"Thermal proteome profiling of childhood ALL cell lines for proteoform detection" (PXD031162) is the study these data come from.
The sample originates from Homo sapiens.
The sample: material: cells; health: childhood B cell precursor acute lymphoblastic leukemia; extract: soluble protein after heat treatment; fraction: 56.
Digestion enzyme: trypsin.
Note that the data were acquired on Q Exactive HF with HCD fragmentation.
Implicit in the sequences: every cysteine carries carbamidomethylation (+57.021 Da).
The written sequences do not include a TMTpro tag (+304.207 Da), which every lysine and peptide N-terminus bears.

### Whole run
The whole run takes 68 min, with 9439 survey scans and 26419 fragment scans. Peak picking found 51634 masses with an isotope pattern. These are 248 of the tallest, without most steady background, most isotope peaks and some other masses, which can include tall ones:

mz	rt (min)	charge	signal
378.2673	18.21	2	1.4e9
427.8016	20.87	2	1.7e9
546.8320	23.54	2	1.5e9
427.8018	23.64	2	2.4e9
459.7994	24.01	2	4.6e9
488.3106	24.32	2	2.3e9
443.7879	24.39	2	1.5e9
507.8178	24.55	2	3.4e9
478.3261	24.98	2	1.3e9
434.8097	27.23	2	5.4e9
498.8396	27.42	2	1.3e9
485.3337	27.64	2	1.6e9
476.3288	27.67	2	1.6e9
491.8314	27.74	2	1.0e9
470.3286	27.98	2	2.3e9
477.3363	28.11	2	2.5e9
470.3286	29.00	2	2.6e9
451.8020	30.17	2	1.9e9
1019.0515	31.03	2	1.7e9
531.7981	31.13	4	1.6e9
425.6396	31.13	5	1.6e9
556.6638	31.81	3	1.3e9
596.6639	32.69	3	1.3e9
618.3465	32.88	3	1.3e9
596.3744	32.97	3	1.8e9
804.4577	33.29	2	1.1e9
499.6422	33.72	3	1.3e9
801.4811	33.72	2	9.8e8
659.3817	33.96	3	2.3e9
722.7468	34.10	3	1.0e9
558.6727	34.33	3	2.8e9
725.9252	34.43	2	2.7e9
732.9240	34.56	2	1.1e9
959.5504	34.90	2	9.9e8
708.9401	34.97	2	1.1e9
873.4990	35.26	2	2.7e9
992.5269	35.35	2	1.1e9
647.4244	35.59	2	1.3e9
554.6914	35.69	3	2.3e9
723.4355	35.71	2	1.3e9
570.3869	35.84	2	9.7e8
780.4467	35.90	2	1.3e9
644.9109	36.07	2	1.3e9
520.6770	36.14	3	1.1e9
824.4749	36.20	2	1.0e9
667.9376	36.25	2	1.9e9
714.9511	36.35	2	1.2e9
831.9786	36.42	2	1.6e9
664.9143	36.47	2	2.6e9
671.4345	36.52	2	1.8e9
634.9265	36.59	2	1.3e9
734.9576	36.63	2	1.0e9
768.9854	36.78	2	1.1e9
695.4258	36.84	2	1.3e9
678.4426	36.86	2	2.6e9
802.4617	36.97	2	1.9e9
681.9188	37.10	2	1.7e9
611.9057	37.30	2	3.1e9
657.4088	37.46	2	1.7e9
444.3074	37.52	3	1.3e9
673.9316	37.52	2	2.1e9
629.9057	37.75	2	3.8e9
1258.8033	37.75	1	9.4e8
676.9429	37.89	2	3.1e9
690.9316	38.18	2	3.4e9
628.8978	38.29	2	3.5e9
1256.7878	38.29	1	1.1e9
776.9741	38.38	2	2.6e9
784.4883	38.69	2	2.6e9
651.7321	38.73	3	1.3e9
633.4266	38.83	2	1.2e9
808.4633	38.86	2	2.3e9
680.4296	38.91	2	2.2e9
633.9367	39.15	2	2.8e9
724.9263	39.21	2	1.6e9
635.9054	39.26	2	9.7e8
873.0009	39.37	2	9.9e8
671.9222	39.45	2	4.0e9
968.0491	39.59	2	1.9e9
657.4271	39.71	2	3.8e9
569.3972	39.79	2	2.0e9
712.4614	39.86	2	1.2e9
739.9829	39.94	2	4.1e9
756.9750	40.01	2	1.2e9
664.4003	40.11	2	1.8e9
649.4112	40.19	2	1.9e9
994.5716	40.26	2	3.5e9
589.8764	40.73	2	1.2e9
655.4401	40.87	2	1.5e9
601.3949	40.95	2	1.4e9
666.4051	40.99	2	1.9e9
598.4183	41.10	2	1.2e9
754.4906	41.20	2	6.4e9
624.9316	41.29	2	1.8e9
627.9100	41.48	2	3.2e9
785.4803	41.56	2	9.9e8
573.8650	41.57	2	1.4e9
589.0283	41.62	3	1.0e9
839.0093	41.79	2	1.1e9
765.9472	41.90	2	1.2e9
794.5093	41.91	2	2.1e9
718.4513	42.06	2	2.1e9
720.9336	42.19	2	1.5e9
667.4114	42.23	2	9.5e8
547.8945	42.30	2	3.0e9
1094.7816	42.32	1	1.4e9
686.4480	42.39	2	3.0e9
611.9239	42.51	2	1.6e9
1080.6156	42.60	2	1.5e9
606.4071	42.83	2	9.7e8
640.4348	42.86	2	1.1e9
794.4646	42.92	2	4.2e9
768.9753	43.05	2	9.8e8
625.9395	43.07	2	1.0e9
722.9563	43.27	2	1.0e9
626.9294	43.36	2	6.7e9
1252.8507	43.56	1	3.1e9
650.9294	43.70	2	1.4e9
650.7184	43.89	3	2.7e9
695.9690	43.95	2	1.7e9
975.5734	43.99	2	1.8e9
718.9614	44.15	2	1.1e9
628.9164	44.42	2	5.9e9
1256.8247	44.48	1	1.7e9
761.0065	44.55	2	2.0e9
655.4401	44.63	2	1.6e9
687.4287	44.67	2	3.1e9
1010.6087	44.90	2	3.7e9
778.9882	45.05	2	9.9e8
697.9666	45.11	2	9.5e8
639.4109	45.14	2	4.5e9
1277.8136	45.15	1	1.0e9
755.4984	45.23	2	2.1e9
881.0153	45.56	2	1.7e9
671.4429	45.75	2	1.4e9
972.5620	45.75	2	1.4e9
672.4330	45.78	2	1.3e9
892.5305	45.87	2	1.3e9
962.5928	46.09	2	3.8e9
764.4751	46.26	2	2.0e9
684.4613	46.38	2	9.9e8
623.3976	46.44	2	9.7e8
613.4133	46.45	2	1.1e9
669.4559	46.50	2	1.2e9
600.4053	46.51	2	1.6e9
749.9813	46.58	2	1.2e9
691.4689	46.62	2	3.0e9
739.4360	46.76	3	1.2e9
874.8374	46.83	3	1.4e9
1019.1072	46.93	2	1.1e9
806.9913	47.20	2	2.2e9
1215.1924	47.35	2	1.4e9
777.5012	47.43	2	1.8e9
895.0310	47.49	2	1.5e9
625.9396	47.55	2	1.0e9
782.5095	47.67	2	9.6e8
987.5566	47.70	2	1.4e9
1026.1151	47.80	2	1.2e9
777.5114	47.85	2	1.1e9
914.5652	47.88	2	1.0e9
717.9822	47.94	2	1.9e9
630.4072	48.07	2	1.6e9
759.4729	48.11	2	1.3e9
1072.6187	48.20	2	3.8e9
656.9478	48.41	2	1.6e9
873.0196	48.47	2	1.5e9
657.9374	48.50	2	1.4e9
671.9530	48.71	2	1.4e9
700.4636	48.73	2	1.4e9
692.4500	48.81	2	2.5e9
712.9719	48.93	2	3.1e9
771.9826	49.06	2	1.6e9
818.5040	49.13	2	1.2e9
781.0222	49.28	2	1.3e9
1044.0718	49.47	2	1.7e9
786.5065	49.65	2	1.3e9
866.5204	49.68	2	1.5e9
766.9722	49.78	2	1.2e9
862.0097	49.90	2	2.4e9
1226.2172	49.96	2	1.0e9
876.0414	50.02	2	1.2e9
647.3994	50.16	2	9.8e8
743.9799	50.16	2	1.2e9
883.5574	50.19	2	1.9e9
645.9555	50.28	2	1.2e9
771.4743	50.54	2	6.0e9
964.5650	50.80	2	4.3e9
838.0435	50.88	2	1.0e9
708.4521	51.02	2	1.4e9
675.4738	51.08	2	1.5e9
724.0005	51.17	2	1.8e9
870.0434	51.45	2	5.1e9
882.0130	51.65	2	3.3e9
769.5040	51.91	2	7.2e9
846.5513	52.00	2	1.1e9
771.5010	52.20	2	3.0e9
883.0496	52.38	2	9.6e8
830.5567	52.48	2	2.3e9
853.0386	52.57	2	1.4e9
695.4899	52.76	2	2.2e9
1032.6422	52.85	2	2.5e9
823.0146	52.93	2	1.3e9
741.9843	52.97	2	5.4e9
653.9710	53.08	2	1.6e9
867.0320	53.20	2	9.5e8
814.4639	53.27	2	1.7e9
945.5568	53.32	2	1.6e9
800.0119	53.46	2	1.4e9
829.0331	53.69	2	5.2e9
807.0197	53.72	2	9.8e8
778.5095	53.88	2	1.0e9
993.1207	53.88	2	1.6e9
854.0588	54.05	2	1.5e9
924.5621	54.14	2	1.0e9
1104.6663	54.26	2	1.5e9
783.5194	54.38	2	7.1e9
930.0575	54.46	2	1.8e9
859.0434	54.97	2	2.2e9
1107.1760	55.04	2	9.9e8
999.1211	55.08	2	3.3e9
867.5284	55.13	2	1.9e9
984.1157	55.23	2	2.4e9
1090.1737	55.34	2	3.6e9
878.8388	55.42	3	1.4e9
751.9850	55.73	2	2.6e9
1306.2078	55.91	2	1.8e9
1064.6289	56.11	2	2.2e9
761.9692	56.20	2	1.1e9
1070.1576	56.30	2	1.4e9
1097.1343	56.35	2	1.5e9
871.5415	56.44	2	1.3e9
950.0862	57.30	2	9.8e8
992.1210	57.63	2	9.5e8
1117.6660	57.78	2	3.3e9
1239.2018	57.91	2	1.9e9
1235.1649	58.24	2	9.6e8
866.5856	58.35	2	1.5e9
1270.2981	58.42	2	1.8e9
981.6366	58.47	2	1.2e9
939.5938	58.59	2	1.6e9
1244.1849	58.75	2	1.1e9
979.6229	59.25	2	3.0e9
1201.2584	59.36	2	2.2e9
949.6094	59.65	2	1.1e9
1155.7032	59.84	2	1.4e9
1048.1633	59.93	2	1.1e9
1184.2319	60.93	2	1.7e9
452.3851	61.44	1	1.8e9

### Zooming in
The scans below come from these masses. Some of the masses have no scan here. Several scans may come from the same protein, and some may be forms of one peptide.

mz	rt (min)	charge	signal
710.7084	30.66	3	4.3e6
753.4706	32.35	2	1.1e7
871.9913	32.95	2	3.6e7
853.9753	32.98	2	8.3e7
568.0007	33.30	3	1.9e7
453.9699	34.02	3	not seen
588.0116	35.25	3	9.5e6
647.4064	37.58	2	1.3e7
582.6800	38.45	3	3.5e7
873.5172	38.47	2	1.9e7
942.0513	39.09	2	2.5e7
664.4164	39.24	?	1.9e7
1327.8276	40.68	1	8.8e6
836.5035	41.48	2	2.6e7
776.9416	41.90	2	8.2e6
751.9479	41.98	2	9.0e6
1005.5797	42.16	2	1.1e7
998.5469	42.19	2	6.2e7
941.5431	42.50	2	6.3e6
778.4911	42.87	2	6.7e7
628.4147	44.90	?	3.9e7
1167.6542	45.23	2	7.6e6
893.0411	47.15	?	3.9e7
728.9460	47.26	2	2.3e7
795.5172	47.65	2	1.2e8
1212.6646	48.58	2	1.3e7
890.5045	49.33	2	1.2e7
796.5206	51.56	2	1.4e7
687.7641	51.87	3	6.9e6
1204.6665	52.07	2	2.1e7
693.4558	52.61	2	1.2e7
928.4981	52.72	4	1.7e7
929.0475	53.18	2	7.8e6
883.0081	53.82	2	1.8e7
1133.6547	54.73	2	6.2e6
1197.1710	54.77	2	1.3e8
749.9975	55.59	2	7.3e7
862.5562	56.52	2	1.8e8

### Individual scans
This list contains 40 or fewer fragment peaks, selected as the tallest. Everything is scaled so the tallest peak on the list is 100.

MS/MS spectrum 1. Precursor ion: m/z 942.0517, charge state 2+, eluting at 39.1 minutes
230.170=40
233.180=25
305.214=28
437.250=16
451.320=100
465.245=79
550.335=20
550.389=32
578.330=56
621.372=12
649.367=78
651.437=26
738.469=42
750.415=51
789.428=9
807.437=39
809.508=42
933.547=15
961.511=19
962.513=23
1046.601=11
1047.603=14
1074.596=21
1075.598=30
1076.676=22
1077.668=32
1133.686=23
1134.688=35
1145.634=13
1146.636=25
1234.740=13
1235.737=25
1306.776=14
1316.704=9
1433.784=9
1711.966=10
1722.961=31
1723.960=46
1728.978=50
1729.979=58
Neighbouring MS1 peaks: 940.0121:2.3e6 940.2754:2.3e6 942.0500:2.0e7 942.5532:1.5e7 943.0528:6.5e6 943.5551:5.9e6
Marked peaks:
mz,ion
451.320,y1
550.389,y2
651.437,y3
738.469,y4
809.508,y5
1133.686,y9
1234.740,y10
465.245,b1
578.330,b2
649.367,b3
750.415,b4
807.437,b5
961.511,b7
1074.596,b8
1145.634,b9
789.428,b5-H2O
437.250,a1
550.335,a2
621.372,a3
1046.601,a8
305.214,whole tag
962.513,b7 isotope
1047.603,a8 isotope
Proposed sequence: CLATGPGIASTVK
Confidence in the match: 99%
Other possibilities: n/a

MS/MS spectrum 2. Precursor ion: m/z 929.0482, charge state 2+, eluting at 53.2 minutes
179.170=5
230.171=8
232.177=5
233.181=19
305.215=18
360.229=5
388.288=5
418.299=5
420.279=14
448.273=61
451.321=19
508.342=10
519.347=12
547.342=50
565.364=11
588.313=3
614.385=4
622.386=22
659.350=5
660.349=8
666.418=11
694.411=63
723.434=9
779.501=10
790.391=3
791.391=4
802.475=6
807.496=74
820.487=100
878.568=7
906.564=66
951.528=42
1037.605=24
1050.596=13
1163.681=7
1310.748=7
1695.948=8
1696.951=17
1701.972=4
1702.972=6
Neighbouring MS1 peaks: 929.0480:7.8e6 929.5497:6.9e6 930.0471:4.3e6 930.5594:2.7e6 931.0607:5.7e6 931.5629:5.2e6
Marked peaks:
mz,ion
451.321,y1
508.342,y2
565.364,y3
622.386,y4
723.434,y5
820.487,y6
951.528,y7
1050.596,y8
1163.681,y9
1310.748,y10
448.273,b1
547.342,b2
694.411,b3
807.496,b4
906.564,b5
1037.605,b6
802.475,y6-H2O
420.279,a1
519.347,a2
666.418,a3
779.501,a4
878.568,a5
360.229,VFL internal
305.215,whole tag
Proposed sequence: E(+14.02)VFLVMPTGGGK
Confidence in the match: 90%
Other possibilities: n/a

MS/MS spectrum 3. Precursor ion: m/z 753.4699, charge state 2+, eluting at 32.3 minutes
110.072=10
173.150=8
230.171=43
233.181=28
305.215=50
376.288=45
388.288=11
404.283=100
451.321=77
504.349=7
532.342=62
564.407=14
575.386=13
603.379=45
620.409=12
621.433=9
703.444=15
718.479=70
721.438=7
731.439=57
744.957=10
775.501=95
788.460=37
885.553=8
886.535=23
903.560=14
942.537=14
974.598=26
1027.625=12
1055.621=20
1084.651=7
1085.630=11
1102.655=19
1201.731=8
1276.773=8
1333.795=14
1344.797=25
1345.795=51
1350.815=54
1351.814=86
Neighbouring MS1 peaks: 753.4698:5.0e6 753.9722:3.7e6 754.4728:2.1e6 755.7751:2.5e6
Marked peaks:
mz,ion
451.321,y1
564.407,y2
621.433,y3
718.479,y4
775.501,y5
903.560,y6
974.598,y7
1102.655,y8
404.283,b1
532.342,b2
603.379,b3
731.439,b4
788.460,b5
942.537,b7
1055.621,b8
886.535,y6-NH3
1085.630,y8-NH3
376.288,a1
504.349,a2
575.386,a3
703.444,a4
1027.625,a8
744.957,prec-NH3(2+)
305.215,whole tag
Proposed sequence: VQAQGPGLK
Confidence in the match: 99%
Other possibilities: n/a

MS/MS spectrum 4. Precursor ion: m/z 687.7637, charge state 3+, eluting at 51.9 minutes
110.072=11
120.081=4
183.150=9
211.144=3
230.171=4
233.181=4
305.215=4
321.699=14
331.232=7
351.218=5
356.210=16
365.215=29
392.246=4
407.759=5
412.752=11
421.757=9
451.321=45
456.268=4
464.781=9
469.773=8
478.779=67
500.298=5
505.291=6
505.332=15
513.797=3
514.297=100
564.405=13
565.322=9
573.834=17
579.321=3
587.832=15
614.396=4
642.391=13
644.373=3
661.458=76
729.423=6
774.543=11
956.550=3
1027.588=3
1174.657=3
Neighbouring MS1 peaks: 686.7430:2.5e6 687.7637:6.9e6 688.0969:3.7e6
Marked peaks:
mz,ion
451.321,y1
564.405,y2
661.458,y3
331.232,y3(2+)
774.543,y4
392.246,b1
505.332,b2
642.391,b3
321.699,b3(2+)
729.423,b4
365.215,b4(2+)
421.757,b5(2+)
956.550,b6
478.779,b6(2+)
1027.588,b7
514.297,b7(2+)
1174.657,b8
587.832,b8(2+)
644.373,b9(2+)
356.210,b4-H2O(2+)
412.752,b5-H2O(2+)
469.773,b6-H2O(2+)
505.291,b7-H2O(2+)
579.321,b8-NH3(2+)
614.396,a3
183.150,LP-CO internal
211.144,LP internal
110.072,imm. H
120.081,imm. F
305.215,whole tag
Proposed sequence: SLHSLNAFLLPIK
Confidence in the match: 99%
Other possibilities: n/a

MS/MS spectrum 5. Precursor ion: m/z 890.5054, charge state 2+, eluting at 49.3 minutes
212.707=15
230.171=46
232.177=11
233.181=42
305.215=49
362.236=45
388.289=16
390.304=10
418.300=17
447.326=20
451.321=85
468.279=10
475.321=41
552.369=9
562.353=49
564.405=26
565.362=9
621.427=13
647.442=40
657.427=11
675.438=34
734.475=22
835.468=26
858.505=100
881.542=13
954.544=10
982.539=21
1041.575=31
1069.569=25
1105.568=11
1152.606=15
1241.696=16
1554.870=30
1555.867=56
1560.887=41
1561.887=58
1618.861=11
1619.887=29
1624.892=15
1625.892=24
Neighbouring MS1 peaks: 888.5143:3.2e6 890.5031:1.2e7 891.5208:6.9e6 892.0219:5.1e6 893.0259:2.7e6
Marked peaks:
mz,ion
451.321,y1
564.405,y2
1105.568,y6
362.236,b1
475.321,b2
562.353,b3
675.438,b4
835.468,b5
982.539,b6
1069.569,b7
734.475,y4-CH4SO
881.542,y5-CH4SO
1241.696,y8-CH4SO
657.427,b4-H2O
1152.606,b8-CH4SO
447.326,a2
647.442,a4
954.544,a6
1041.575,a7
858.505,prec-CH4SO(2+)
305.215,whole tag
Proposed sequence: GISICFSM(+15.99)LK
Confidence in the match: 99%
Other possibilities: n/a

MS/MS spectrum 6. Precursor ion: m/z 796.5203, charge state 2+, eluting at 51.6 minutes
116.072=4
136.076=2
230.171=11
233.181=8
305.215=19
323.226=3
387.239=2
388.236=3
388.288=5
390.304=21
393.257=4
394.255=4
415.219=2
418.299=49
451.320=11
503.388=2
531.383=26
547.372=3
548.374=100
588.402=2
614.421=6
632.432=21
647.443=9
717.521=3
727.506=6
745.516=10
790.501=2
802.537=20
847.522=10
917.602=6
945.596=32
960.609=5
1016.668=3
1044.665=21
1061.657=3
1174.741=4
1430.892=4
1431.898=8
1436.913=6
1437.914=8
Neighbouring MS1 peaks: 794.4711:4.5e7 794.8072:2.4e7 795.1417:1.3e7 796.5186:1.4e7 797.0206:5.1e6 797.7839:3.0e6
Marked peaks:
mz,ion
451.320,y1
548.374,y2
647.443,y3
790.501,y4
847.522,y5
960.609,y6
1061.657,y7
1174.741,y8
418.299,b1
531.383,b2
632.432,b3
745.516,b4
802.537,b5
945.596,b6
1044.665,b7
387.239,y4-NH3(2+)
614.421,b3-H2O
727.506,b4-H2O
390.304,a1
503.388,a2
717.521,a4
917.602,a6
1016.668,a7
415.219,TLGE(+14.02) internal
305.215,whole tag
Proposed sequence: ILTLGE(+14.02)VPK
Confidence in the match: 90%
Other possibilities: n/a

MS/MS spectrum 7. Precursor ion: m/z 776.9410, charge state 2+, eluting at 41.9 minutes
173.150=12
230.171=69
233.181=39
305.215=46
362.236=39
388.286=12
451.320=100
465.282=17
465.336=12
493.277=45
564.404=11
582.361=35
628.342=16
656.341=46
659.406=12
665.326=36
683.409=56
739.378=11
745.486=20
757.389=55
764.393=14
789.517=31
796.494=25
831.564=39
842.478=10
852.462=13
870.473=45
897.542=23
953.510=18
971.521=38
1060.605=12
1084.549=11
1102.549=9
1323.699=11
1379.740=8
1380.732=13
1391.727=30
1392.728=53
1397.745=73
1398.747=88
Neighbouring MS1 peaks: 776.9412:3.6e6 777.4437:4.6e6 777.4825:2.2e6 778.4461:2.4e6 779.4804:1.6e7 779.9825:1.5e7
Marked peaks:
mz,ion
451.320,y1
582.361,y2
683.409,y3
796.494,y4
897.542,y5
1060.605,y6
362.236,b1
493.277,b2
656.341,b3
757.389,b4
870.473,b5
971.521,b6
739.378,b4-H2O
852.462,b5-H2O
953.510,b6-H2O
1084.549,b7-H2O
465.282,a2
628.342,a3
842.478,a5
305.215,whole tag
Proposed sequence: GMYTLTMK
Confidence in the match: 99%
Other possibilities: n/a

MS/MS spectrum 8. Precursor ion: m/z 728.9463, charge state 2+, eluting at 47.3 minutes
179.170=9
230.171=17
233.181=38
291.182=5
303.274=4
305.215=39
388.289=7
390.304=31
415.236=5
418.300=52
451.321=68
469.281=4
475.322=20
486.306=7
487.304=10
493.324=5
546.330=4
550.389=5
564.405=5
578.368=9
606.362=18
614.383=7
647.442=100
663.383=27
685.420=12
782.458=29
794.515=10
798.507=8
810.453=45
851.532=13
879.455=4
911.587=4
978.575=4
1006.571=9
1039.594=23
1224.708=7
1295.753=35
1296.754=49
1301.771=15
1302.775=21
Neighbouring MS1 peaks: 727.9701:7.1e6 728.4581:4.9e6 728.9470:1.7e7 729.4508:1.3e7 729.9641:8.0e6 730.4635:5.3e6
Marked peaks:
mz,ion
451.321,y1
550.389,y2
647.442,y3
794.515,y4
851.532,y5
1039.594,y7
418.300,b1
475.322,b2
606.362,b3
663.383,b4
810.453,b5
1006.571,b7
390.304,a1
578.368,a3
782.458,a5
978.575,a7
305.215,whole tag
Proposed sequence: IGMGFPVK
Confidence in the match: 99%
Other possibilities: n/a

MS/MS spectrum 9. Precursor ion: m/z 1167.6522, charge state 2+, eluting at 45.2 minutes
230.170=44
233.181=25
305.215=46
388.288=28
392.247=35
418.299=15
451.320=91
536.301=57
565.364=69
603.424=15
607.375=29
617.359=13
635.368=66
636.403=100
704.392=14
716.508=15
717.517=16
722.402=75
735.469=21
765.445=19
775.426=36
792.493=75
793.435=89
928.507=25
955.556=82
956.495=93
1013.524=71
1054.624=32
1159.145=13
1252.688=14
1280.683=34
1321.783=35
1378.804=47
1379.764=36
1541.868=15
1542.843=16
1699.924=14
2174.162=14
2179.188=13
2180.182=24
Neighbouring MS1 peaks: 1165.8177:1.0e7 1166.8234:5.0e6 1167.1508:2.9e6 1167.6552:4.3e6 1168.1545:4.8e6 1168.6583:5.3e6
Marked peaks:
mz,ion
451.320,y1
565.364,y2
636.403,y3
735.469,y4
792.493,y5
955.556,y6
1054.624,y7
1321.783,y10
1378.804,y11
1541.868,y12
1699.924,y14
392.247,b1
536.301,b3
635.368,b4
722.402,b5
793.435,b6
956.495,b7
1013.524,b8
1280.683,b11
617.359,b4-H2O
704.392,b5-H2O
775.426,b6-H2O
607.375,a4
765.445,a6
928.507,a7
1252.688,a11
1159.145,prec-NH3(2+)
305.215,whole tag
Proposed sequence: SGSVSAYGPGLVYGVANK
Confidence in the match: 99%
Other possibilities: n/a

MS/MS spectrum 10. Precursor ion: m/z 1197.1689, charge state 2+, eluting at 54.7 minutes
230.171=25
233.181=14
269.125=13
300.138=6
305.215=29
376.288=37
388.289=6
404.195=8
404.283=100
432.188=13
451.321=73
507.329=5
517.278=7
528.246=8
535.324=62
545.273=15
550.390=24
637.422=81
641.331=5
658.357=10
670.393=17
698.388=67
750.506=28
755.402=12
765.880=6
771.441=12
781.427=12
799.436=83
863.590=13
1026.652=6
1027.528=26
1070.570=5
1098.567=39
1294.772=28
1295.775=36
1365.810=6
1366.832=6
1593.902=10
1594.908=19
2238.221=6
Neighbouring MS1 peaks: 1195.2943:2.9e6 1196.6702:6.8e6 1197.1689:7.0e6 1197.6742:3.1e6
Marked peaks:
mz,ion
451.321,y1
550.390,y2
637.422,y3
750.506,y4
863.590,y5
1026.652,y6
1294.772,y9
1365.810,y10
1593.902,y12
404.283,b1
535.324,b2
698.388,b3
799.436,b4
1027.528,b6
1098.567,b7
781.427,b4-H2O
376.288,a1
507.329,a2
670.393,a3
771.441,a4
1070.570,a7
269.125,PGN internal
300.138,PMA internal
432.188,PGNY internal
545.273,PGNYL internal
658.357,PGNYLI internal
305.215,whole tag
1295.775,y9 isotope
1594.908,y12 isotope
Proposed sequence: VMYTPMAPGNYLISVK selected as M+1
Confidence in the match: 90%
Other possibilities: n/a

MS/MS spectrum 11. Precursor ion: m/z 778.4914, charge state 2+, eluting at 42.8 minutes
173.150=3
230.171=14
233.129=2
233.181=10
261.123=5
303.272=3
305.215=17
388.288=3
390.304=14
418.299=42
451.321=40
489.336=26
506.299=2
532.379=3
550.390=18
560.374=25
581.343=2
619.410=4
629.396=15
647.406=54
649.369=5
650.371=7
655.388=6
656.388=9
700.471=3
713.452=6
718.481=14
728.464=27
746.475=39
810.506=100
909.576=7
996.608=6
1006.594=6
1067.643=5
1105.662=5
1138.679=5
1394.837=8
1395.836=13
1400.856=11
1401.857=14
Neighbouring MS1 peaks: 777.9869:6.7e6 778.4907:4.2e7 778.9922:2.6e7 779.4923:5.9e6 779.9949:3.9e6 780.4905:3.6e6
Marked peaks:
mz,ion
451.321,y1
550.390,y2
713.452,y3
810.506,y4
909.576,y5
996.608,y6
1067.643,y7
1138.679,y8
418.299,b1
489.336,b2
560.374,b3
647.406,b4
746.475,b5
1006.594,b7
1105.662,b8
629.396,b4-H2O
728.464,b5-H2O
390.304,a1
532.379,a3
619.410,a4
718.481,a5
233.129,PY-CO internal
261.123,PY internal
305.215,whole tag
Proposed sequence: LAASVPYVK
Confidence in the match: 99%
Other possibilities: n/a

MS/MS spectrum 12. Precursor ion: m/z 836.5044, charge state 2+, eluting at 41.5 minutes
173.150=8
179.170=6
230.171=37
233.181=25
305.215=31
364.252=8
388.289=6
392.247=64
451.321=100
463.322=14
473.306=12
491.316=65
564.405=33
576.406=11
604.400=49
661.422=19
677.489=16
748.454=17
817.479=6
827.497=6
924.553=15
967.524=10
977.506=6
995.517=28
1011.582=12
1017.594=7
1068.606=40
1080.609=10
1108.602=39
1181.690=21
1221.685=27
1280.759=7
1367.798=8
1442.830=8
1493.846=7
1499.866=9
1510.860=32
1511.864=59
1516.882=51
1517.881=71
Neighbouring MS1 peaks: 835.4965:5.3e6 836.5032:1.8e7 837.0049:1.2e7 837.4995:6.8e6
Marked peaks:
mz,ion
451.321,y1
564.405,y2
677.489,y3
924.553,y5
1011.582,y6
1068.606,y7
1181.690,y8
1280.759,y9
392.247,b1
491.316,b2
604.400,b3
661.422,b4
748.454,b5
995.517,b7
1108.602,b8
1221.685,b9
473.306,b2-H2O
817.479,b6-H2O
977.506,b7-H2O
364.252,a1
463.322,a2
576.406,a3
967.524,a7
1080.609,a8
827.497,prec-H2O(2+)
305.215,whole tag
Proposed sequence: SVIGSSCLIK
Confidence in the match: 99%
Other possibilities: n/a

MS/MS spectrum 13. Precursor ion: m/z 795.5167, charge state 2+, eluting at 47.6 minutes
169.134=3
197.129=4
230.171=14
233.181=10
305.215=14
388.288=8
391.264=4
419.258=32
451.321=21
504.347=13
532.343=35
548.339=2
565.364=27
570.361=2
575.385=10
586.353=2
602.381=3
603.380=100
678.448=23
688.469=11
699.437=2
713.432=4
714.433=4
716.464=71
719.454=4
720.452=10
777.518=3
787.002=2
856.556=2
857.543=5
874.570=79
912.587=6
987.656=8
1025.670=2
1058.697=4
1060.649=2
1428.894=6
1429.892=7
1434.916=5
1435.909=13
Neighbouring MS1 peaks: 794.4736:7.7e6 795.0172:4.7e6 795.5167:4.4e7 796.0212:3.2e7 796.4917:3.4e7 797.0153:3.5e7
Marked peaks:
mz,ion
451.321,y1
565.364,y2
678.448,y3
777.518,y4
874.570,y5
987.656,y6
1058.697,y7
419.258,b1
532.343,b2
603.380,b3
716.464,b4
912.587,b6
1025.670,b7
548.339,y2-NH3
857.543,y5-NH3
586.353,b3-NH3
699.437,b4-NH3
391.264,a1
504.347,a2
575.385,a3
688.469,a4
787.002,prec-NH3(2+)
169.134,PV-CO internal
197.129,PV internal
305.215,whole tag
Proposed sequence: NLAIPVINK
Confidence in the match: 99%
Other possibilities: n/a

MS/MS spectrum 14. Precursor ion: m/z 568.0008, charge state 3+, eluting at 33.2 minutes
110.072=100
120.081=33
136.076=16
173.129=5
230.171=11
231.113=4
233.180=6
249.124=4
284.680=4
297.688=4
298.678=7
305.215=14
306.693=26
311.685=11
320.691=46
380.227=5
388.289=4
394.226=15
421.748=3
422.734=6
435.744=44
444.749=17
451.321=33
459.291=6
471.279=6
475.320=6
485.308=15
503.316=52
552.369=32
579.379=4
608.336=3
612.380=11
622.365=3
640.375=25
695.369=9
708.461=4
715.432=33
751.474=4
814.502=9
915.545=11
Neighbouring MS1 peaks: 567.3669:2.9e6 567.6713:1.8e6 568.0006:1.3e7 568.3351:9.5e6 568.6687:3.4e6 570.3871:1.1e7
Marked peaks:
mz,ion
451.321,y1
552.369,y2
715.432,y3
814.502,y4
915.545,y5
503.316,b2
640.375,b3
320.691,b3(2+)
394.226,b4(2+)
444.749,b5(2+)
485.308,b2-H2O
622.365,b3-H2O
311.685,b3-H2O(2+)
435.744,b5-H2O(2+)
475.320,a2
612.380,a3
231.113,FT-H2O internal
249.124,FT internal
110.072,imm. H
120.081,imm. F
136.076,imm. Y
305.215,whole tag
Proposed sequence: PTHFTVYTK
Confidence in the match: 99%
Other possibilities: n/a

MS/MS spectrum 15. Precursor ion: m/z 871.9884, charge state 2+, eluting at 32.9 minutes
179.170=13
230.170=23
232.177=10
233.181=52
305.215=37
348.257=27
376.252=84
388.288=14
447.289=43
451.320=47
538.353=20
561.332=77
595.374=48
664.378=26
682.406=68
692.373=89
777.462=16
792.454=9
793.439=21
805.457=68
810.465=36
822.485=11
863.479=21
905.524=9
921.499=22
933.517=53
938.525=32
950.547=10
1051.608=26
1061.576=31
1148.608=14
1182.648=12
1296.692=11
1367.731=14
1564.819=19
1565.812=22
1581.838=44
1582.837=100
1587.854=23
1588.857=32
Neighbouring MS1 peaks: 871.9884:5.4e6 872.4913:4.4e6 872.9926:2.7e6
Marked peaks:
mz,ion
451.320,y1
538.353,y2
595.374,y3
682.406,y4
810.465,y5
938.525,y6
1051.608,y7
1182.648,y8
1296.692,y9
1367.731,y10
376.252,b1
447.289,b2
561.332,b3
692.373,b4
805.457,b5
933.517,b6
1061.576,b7
1148.608,b8
792.454,y5-H2O
793.439,y5-NH3
921.499,y6-NH3
348.257,a1
664.378,a4
777.462,a5
905.524,a6
863.479,prec-NH3(2+)
305.215,whole tag
Proposed sequence: AANMLQQSGSK
Confidence in the match: 99%
Other possibilities: n/a

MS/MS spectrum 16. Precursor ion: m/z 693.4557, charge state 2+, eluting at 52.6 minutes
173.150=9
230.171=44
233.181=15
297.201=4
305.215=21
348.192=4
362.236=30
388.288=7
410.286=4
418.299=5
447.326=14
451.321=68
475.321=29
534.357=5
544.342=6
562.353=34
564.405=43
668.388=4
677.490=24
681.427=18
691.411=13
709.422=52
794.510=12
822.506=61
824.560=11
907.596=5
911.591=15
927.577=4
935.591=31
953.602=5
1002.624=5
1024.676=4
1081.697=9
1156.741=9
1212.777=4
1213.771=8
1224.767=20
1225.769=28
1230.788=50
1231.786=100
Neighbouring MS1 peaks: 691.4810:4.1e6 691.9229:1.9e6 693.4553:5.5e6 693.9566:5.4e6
Marked peaks:
mz,ion
451.321,y1
564.405,y2
677.490,y3
824.560,y4
911.591,y5
1024.676,y6
362.236,b1
475.321,b2
562.353,b3
709.422,b4
822.506,b5
935.591,b6
544.342,b3-H2O
691.411,b4-H2O
447.326,a2
534.357,a3
681.427,a4
794.510,a5
907.596,a6
348.192,LSF internal
305.215,whole tag
Proposed sequence: GLSFLLK
Confidence in the match: 50%
Other possibilities: GISFIIK (50%)
These differ only by I and L, which have the same mass.

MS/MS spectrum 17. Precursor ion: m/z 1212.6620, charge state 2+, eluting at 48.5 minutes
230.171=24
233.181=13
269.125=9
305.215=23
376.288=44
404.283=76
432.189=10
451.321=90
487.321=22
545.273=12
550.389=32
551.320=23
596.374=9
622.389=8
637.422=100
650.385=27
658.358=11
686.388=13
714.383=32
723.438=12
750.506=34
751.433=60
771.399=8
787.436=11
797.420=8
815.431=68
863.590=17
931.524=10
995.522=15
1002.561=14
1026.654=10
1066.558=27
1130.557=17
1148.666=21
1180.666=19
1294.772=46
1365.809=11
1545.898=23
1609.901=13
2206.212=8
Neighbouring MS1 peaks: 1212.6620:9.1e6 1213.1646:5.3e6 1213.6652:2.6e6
Marked peaks:
mz,ion
451.321,y1
550.389,y2
637.422,y3
750.506,y4
863.590,y5
1026.654,y6
1294.772,y9
1365.809,y10
1609.901,y12
404.283,b1
551.320,b2
714.383,b3
815.431,b4
1130.557,b7
1545.898,y12-CH4SO
487.321,b2-CH4SO
650.385,b3-CH4SO
751.433,b4-CH4SO
797.420,b4-H2O
995.522,b6-CH4SO
1066.558,b7-CH4SO
376.288,a1
686.388,a3
787.436,a4
1180.666,prec-CH4SO(2+)
269.125,PGN internal
432.189,PGNY internal
545.273,PGNYL internal
658.358,PGNYLI internal
305.215,whole tag
Proposed sequence: VM(+15.99)YTPM(+15.99)APGNYLISVK
Confidence in the match: 99%
Other possibilities: n/a

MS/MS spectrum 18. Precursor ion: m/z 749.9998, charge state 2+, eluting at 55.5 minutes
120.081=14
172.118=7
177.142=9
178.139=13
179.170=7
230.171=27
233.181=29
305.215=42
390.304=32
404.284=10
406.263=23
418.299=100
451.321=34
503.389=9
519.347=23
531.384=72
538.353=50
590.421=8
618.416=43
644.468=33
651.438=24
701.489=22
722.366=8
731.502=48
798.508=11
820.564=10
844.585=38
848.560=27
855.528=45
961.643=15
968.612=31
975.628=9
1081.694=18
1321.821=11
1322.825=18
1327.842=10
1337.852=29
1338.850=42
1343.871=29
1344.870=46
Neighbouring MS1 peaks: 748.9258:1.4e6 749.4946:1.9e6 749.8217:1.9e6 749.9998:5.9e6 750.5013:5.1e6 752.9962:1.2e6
Marked peaks:
mz,ion
451.321,y1
538.353,y2
651.438,y3
798.508,y4
855.528,y5
968.612,y6
1081.694,y7
418.299,b1
531.384,b2
644.468,b3
701.489,b4
848.560,b5
961.643,b6
390.304,a1
503.389,a2
820.564,a5
120.081,imm. F
305.215,whole tag
Proposed sequence: LIIGFISK
Confidence in the match: 99%
Other possibilities: n/a

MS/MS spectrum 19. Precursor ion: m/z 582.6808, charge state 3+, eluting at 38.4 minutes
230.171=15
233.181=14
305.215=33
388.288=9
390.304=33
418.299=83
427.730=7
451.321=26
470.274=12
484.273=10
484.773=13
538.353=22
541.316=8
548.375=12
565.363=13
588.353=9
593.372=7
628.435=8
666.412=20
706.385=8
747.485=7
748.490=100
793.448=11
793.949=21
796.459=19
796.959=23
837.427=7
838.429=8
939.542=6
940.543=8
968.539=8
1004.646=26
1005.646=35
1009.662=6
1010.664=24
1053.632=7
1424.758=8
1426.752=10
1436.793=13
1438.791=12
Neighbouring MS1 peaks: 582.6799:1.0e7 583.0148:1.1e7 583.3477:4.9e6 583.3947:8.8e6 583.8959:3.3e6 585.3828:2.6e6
Marked peaks:
mz,ion
451.321,y1
565.363,y2
666.412,y3
427.730,b4(2+)
484.273,b5(2+)
706.385,b3-NH3
837.427,b4-NH3
305.215,whole tag
838.429,b4-NH3 isotope
Proposed sequence: RDFMLITNK
Confidence in the match: 90%
Other possibilities: n/a

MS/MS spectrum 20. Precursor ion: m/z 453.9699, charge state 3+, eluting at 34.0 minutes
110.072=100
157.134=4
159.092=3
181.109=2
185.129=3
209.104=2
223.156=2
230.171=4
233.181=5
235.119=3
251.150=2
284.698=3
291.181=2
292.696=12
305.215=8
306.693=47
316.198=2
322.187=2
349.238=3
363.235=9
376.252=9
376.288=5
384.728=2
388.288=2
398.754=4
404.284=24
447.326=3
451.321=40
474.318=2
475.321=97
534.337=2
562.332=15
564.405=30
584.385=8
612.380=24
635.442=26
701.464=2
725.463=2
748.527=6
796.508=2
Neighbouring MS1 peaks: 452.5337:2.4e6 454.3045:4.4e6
Marked peaks:
mz,ion
451.321,y1
564.405,y2
635.442,y3
748.527,y4
404.284,b1
475.321,b2
612.380,b3
306.693,b3(2+)
725.463,b4
363.235,b4(2+)
796.508,b5
398.754,b5(2+)
376.288,a1
447.326,a2
584.385,a3
157.134,LA-CO internal
181.109,AH-CO internal
185.129,LA internal
209.104,AH internal
223.156,HL-CO internal
251.150,HL internal
322.187,AHL internal
110.072,imm. H
305.215,whole tag
Proposed sequence: VAHLALK
Confidence in the match: 99%
Other possibilities: n/a

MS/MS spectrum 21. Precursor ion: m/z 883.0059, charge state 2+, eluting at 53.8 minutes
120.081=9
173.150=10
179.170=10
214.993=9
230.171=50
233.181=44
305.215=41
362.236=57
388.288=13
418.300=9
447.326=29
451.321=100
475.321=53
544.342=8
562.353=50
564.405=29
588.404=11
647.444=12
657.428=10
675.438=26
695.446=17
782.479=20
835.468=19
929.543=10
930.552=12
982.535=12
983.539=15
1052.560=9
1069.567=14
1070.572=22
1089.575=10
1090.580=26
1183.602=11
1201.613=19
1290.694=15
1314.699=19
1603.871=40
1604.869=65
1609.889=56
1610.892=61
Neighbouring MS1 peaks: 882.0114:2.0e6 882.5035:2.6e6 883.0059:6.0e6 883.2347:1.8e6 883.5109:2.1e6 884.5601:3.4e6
Marked peaks:
mz,ion
451.321,y1
564.405,y2
695.446,y3
782.479,y4
929.543,y5
1089.575,y6
362.236,b1
475.321,b2
562.353,b3
675.438,b4
835.468,b5
982.535,b6
1069.567,b7
544.342,b3-H2O
657.428,b4-H2O
447.326,a2
647.444,a4
120.081,imm. F
305.215,whole tag
930.552,y5 isotope
983.539,b6 isotope
1070.572,b7 isotope
1090.580,y6 isotope
Proposed sequence: GISICFSMLK selected as M+1
Confidence in the match: 99%
Other possibilities: n/a

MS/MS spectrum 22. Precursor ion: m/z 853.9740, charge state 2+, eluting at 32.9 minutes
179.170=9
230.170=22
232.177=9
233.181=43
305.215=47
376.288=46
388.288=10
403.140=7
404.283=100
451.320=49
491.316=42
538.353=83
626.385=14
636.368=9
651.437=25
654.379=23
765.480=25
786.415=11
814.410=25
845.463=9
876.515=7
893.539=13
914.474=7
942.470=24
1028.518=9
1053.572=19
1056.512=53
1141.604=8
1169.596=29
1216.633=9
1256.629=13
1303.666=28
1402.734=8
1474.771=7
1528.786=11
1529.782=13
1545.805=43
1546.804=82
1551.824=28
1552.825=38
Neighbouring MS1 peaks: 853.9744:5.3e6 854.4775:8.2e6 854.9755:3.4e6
Marked peaks:
mz,ion
451.320,y1
538.353,y2
651.437,y3
765.480,y4
893.539,y5
1053.572,y6
1216.633,y7
1303.666,y8
404.283,b1
491.316,b2
654.379,b3
814.410,b4
942.470,b5
1056.512,b6
1169.596,b7
1256.629,b8
876.515,y5-NH3
636.368,b3-H2O
376.288,a1
626.385,a3
786.415,a4
914.474,a5
1028.518,a6
1141.604,a7
845.463,prec-NH3(2+)
403.140,CQN internal
305.215,whole tag
Proposed sequence: VSYCQNISK
Confidence in the match: 99%
Other possibilities: n/a

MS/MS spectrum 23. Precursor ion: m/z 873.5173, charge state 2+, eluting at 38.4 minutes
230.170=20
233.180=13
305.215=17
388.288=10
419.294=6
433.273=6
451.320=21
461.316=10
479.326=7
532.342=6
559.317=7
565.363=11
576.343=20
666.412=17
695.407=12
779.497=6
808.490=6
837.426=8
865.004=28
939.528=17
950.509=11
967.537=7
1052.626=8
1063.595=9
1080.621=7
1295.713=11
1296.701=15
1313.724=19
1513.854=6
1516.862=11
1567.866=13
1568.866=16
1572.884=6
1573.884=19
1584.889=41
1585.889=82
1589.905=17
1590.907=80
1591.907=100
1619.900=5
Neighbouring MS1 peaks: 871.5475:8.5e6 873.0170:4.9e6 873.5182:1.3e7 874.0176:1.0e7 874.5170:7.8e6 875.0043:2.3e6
The same neutral mass as scan 19, in a different charge state and at about the same time. The peaks in common include that scan's y1, y2 and y3.
Marked peaks:
mz,ion
451.320,y1
565.363,y2
666.412,y3
779.497,y4
461.316,b1
576.343,b2
967.537,b5
1080.621,b6
1295.713,b8
559.317,b2-NH3
837.426,b4-NH3
950.509,b5-NH3
1063.595,b6-NH3
1052.626,a6
865.004,prec-NH3(2+)
305.215,whole tag
Proposed sequence: RDFMLITNK
Confidence in the match: 99%
Other possibilities: n/a

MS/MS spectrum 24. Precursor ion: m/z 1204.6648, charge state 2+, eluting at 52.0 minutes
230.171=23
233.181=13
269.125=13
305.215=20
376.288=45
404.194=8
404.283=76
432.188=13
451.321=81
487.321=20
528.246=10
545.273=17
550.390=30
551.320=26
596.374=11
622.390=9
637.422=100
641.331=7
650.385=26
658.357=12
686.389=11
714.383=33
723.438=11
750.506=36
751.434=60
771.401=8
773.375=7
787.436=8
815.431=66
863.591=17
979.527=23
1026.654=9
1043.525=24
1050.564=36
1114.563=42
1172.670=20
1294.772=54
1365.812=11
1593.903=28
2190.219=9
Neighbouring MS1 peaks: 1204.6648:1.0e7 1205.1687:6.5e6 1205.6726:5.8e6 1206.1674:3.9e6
Relative to scan 17, this peptide measures about 15.99 Da lighter. Recurring here: that scan's y1, y2, y3, y4, y5, y6, y9 and y10. Moved by the same mass: scan 17's b7 to 1114.563, y12 to 1593.903.
Marked peaks:
mz,ion
451.321,y1
550.390,y2
637.422,y3
750.506,y4
863.591,y5
1026.654,y6
1294.772,y9
1365.812,y10
1593.903,y12
404.283,b1
551.320,b2
714.383,b3
815.431,b4
1043.525,b6
1114.563,b7
487.321,b2-CH4SO
650.385,b3-CH4SO
751.434,b4-CH4SO
979.527,b6-CH4SO
1050.564,b7-CH4SO
376.288,a1
686.389,a3
787.436,a4
1172.670,prec-CH4SO(2+)
269.125,PGN internal
432.188,PGNY internal
545.273,PGNYL internal
658.357,PGNYLI internal
305.215,whole tag
Proposed sequence: VM(+15.99)YTPMAPGNYLISVK
Confidence in the match: 99%
Other possibilities: n/a

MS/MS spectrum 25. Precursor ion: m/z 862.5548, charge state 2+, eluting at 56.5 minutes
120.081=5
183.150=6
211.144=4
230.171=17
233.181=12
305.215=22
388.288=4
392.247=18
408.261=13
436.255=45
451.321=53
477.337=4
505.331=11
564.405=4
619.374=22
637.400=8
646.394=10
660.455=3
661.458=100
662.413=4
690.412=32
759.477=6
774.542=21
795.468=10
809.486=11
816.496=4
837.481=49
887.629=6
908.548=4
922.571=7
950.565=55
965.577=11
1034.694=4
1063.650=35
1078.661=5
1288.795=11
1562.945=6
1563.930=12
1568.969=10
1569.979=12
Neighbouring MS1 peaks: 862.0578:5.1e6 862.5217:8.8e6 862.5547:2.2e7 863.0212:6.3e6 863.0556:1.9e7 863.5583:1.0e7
Relative to scan 4, this peptide measures about 337.17 Da lighter. The peaks in common include scan 4's b1, b2, y1, y2, y3 and y4. Shifted by that mass: scan 4's b6 to 619.374 (b3 here), b7 to 690.412 (b4 here), b8 to 837.481 (b5 here).
Marked peaks:
mz,ion
451.321,y1
564.405,y2
661.458,y3
774.542,y4
887.629,y5
1034.694,y6
392.247,b1
505.331,b2
619.374,b3
690.412,b4
837.481,b5
950.565,b6
1063.650,b7
477.337,a2
662.413,a4
809.486,a5
922.571,a6
183.150,LP-CO internal
211.144,LP internal
120.081,imm. F
305.215,whole tag
Proposed sequence: SLNAFLLPIK
Confidence in the match: 99%
Other possibilities: n/a

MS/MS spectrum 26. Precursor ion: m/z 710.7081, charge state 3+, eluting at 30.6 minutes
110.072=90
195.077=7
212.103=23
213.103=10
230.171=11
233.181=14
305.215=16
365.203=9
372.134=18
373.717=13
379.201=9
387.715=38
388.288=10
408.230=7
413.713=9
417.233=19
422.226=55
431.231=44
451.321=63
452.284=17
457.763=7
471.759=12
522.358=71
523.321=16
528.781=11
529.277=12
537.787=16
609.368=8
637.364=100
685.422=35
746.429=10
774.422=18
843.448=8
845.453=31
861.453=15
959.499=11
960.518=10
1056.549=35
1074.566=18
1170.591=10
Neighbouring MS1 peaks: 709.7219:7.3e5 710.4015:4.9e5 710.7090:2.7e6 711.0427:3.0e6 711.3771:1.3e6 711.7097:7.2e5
Marked peaks:
mz,ion
451.321,y1
522.358,y2
685.422,y3
845.453,y4
959.499,y5
1056.549,y6
528.781,y6(2+)
1170.591,y7
452.284,b1
523.321,b2
637.364,b3
774.422,b4
387.715,b4(2+)
861.453,b5
431.231,b5(2+)
960.518,b6
1074.566,b7
537.787,b7(2+)
379.201,b4-NH3(2+)
843.448,b5-H2O
422.226,b5-H2O(2+)
471.759,b6-H2O(2+)
529.277,b7-NH3(2+)
609.368,a3
746.429,a4
212.103,NP internal
372.134,PNC internal
110.072,imm. H
305.215,whole tag
Proposed sequence: FANHSVNPNCYAK
Confidence in the match: 99%
Other possibilities: n/a

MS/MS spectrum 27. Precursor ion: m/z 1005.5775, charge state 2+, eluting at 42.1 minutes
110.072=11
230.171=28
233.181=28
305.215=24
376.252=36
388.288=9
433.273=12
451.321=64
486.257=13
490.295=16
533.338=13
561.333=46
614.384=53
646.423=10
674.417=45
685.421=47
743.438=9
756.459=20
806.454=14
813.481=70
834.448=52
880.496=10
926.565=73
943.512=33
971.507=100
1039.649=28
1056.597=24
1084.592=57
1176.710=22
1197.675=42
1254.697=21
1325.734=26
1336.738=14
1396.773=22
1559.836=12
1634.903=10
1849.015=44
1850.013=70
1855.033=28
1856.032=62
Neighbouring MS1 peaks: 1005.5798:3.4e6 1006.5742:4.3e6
Marked peaks:
mz,ion
451.321,y1
614.384,y2
685.421,y3
756.459,y4
813.481,y5
926.565,y6
1039.649,y7
1176.710,y8
1336.738,y9
1634.903,y13
376.252,b1
433.273,b2
490.295,b3
561.333,b4
674.417,b5
834.448,b6
971.507,b7
486.257,b7(2+)
1084.592,b8
1197.675,b9
1254.697,b10
1325.734,b11
1396.773,b12
1559.836,b13
533.338,a4
646.423,a5
806.454,a6
943.512,a7
1056.597,a8
110.072,imm. H
305.215,whole tag
Proposed sequence: AGGALCHILGAAYK
Confidence in the match: 99%
Other possibilities: n/a

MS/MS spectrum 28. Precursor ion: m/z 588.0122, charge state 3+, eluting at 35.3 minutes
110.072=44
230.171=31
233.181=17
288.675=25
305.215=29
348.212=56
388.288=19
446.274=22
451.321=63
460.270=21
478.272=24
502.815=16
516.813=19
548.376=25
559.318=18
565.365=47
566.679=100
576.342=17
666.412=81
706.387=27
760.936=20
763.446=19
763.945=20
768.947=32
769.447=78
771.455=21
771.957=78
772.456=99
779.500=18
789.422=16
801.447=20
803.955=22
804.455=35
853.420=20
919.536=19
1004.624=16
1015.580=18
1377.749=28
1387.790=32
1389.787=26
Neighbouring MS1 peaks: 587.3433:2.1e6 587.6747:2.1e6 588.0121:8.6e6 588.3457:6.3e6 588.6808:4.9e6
Against scan 19, this peptide measures about 15.99 Da heavier. The peaks in common include that scan's y1, y2 and y3.
Marked peaks:
mz,ion
451.321,y1
565.365,y2
666.412,y3
779.500,y4
576.342,b2
288.675,b2(2+)
559.318,b2-NH3
706.387,b3-NH3
853.420,b4-NH3
919.536,b5-CH4SO
566.679,prec-CH4SO(3+)
305.215,whole tag
Proposed sequence: RDFM(+15.99)LITNK
Confidence in the match: 99%
Other possibilities: n/a

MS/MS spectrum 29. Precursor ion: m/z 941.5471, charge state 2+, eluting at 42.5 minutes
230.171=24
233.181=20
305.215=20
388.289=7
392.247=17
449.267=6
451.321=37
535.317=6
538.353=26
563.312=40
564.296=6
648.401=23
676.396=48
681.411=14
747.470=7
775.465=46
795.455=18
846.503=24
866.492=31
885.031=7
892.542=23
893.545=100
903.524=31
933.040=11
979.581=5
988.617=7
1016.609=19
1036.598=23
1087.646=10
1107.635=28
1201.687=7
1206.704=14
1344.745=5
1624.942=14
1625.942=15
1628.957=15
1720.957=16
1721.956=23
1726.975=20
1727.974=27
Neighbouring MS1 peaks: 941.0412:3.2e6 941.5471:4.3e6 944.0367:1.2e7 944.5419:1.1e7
Marked peaks:
mz,ion
451.321,y1
538.353,y2
681.411,y3
795.455,y4
866.492,y5
979.581,y6
1036.598,y7
1107.635,y8
1206.704,y9
392.247,b1
449.267,b2
563.312,b3
676.396,b4
775.465,b5
846.503,b6
903.524,b7
1016.609,b8
1087.646,b9
1201.687,b10
1344.745,b11
535.317,a3
648.401,a4
747.470,a5
988.617,a8
933.040,prec-NH3(2+)
305.215,whole tag
Proposed sequence: SGNIVAGIANE(+14.02)SK
Confidence in the match: 90%
Other possibilities: n/a

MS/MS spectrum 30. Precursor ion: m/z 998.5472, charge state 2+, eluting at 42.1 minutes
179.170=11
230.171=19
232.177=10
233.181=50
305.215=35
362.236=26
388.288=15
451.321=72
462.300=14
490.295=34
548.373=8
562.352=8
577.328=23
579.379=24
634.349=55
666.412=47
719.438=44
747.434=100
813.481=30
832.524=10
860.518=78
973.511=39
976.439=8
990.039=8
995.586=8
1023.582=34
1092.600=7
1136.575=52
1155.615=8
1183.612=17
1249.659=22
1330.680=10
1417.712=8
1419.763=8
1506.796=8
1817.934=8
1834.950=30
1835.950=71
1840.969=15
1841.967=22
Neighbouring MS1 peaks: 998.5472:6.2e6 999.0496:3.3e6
Marked peaks:
mz,ion
451.321,y1
579.379,y2
666.412,y3
813.481,y4
973.511,y5
1136.575,y6
1249.659,y7
1419.763,y9
1506.796,y10
362.236,b1
490.295,b2
577.328,b3
634.349,b4
747.434,b5
860.518,b6
1023.582,b7
1183.612,b8
1330.680,b9
1417.712,b10
562.352,y2-NH3
462.300,a2
719.438,a5
832.524,a6
995.586,a7
1155.615,a8
990.039,prec-NH3(2+)
305.215,whole tag
Proposed sequence: GQSGIIYCFSQK
Confidence in the match: 99%
Other possibilities: n/a

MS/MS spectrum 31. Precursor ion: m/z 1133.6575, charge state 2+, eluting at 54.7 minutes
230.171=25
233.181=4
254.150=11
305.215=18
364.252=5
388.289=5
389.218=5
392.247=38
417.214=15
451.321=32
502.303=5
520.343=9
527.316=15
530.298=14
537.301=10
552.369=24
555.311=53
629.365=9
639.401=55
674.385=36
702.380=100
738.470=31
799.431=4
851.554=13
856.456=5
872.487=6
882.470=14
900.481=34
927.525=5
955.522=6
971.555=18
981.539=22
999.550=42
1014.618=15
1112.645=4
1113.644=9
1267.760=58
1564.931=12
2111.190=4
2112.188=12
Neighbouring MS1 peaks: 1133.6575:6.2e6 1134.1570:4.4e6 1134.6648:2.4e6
Marked peaks:
mz,ion
451.321,y1
552.369,y2
639.401,y3
738.470,y4
851.554,y5
1014.618,y6
1267.760,y9
1564.931,y12
392.247,b1
555.311,b2
702.380,b3
799.431,b4
900.481,b5
999.550,b6
537.301,b2-H2O
882.470,b5-H2O
981.539,b6-H2O
364.252,a1
527.316,a2
674.385,a3
872.487,a5
971.555,a6
254.150,VPG internal
417.214,PGVY internal
530.298,PGVYI internal
629.365,PGVYIV internal
305.215,whole tag
Proposed sequence: SYFPTVPGVYIVSTK
Confidence in the match: 99%
Other possibilities: n/a

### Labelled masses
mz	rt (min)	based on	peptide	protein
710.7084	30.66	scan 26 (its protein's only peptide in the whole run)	FANHSVNPNCYAK	EZH1 (or a close relative) (rests on one peptide)
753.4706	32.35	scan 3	VQAQGPGLK	FLNB
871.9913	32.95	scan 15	AANMLQQSGSK	RECQL
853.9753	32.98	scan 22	VSYCQNISK	RECQL
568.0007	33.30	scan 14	PTHFTVYTK	FLNB
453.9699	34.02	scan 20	VAHLALK	PSMD4 (or a close relative)
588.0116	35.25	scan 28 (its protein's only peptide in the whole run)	RDFM(+15.99)LITNK	CHURC1 (rests on one peptide)
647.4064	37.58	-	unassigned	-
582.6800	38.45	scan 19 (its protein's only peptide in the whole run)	RDFMLITNK	CHURC1 (rests on one peptide)
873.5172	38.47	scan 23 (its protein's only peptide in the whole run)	RDFMLITNK	CHURC1 (rests on one peptide)
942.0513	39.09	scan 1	CLATGPGIASTVK	FLNB
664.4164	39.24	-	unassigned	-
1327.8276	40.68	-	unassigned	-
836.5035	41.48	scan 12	SVIGSSCLIK	EIF2B3
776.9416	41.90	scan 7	GMYTLTMK	FLNB
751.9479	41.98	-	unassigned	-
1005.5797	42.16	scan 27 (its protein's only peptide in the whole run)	AGGALCHILGAAYK	SMARCC1 (rests on one peptide)
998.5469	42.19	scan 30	GQSGIIYCFSQK	RECQL
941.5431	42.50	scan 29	SGNIVAGIANE(+14.02)SK	GMPS
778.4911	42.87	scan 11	LAASVPYVK	XPO7
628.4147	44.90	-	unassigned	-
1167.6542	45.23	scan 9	SGSVSAYGPGLVYGVANK	FLNB
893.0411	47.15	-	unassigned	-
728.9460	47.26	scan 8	IGMGFPVK	GTF2I
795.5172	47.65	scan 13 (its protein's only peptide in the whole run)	NLAIPVINK	RAP1GDS1 (rests on one peptide)
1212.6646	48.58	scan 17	VM(+15.99)YTPM(+15.99)APGNYLISVK	FLNB
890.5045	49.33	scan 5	GISICFSM(+15.99)LK	XPO7
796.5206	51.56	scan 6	ILTLGE(+14.02)VPK	XPO7
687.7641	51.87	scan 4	SLHSLNAFLLPIK	GMPS
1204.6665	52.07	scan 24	VM(+15.99)YTPMAPGNYLISVK	FLNB
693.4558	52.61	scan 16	GLSFLLK (I or L uncertain)	GTF2I (or a close relative)
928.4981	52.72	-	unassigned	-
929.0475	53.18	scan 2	E(+14.02)VFLVMPTGGGK	RECQL
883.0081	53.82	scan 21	GISICFSMLK selected as M+1	XPO7
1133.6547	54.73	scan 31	SYFPTVPGVYIVSTK	FLNB
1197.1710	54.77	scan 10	VMYTPMAPGNYLISVK selected as M+1	FLNB
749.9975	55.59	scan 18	LIIGFISK	STAT6
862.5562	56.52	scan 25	SLNAFLLPIK	GMPS

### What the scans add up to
- Scans 1, 3, 7, 9, 10, 14, 17, 24 and 31: 7 peptides of Filamin-B (FLNB, O75369). These scans cover residues 865-873, 1200-1207, 1331-1339, 1617-1629, 1821-1838, 2060-2074 and 2440-2455 of its 2602 residues.
- Scans 2, 15, 22 and 30: 4 peptides of ATP-dependent DNA helicase Q1 (RECQL, P46063). These scans cover residues 108-119, 314-325, 444-452 and 627-637 of its 649 residues.
- Scans 4, 25 and 29: 3 peptides of GMP synthase [glutamine-hydrolyzing] (GMPS, P49915). These scans cover residues 170-182 and 503-515 of its 693 residues.
- Scans 5, 6, 11 and 21: 3 peptides of Exportin-7 (XPO7, Q9UIA9). These scans cover residues 387-395, 813-821 and 831-840 of its 1087 residues.
- Scans 8 and 16: 2 peptides of General transcription factor II-I (GTF2I, P78347). These scans cover residues 179-185 and 884-891 of its 998 residues. 1 of the peptides could also come from a close relative.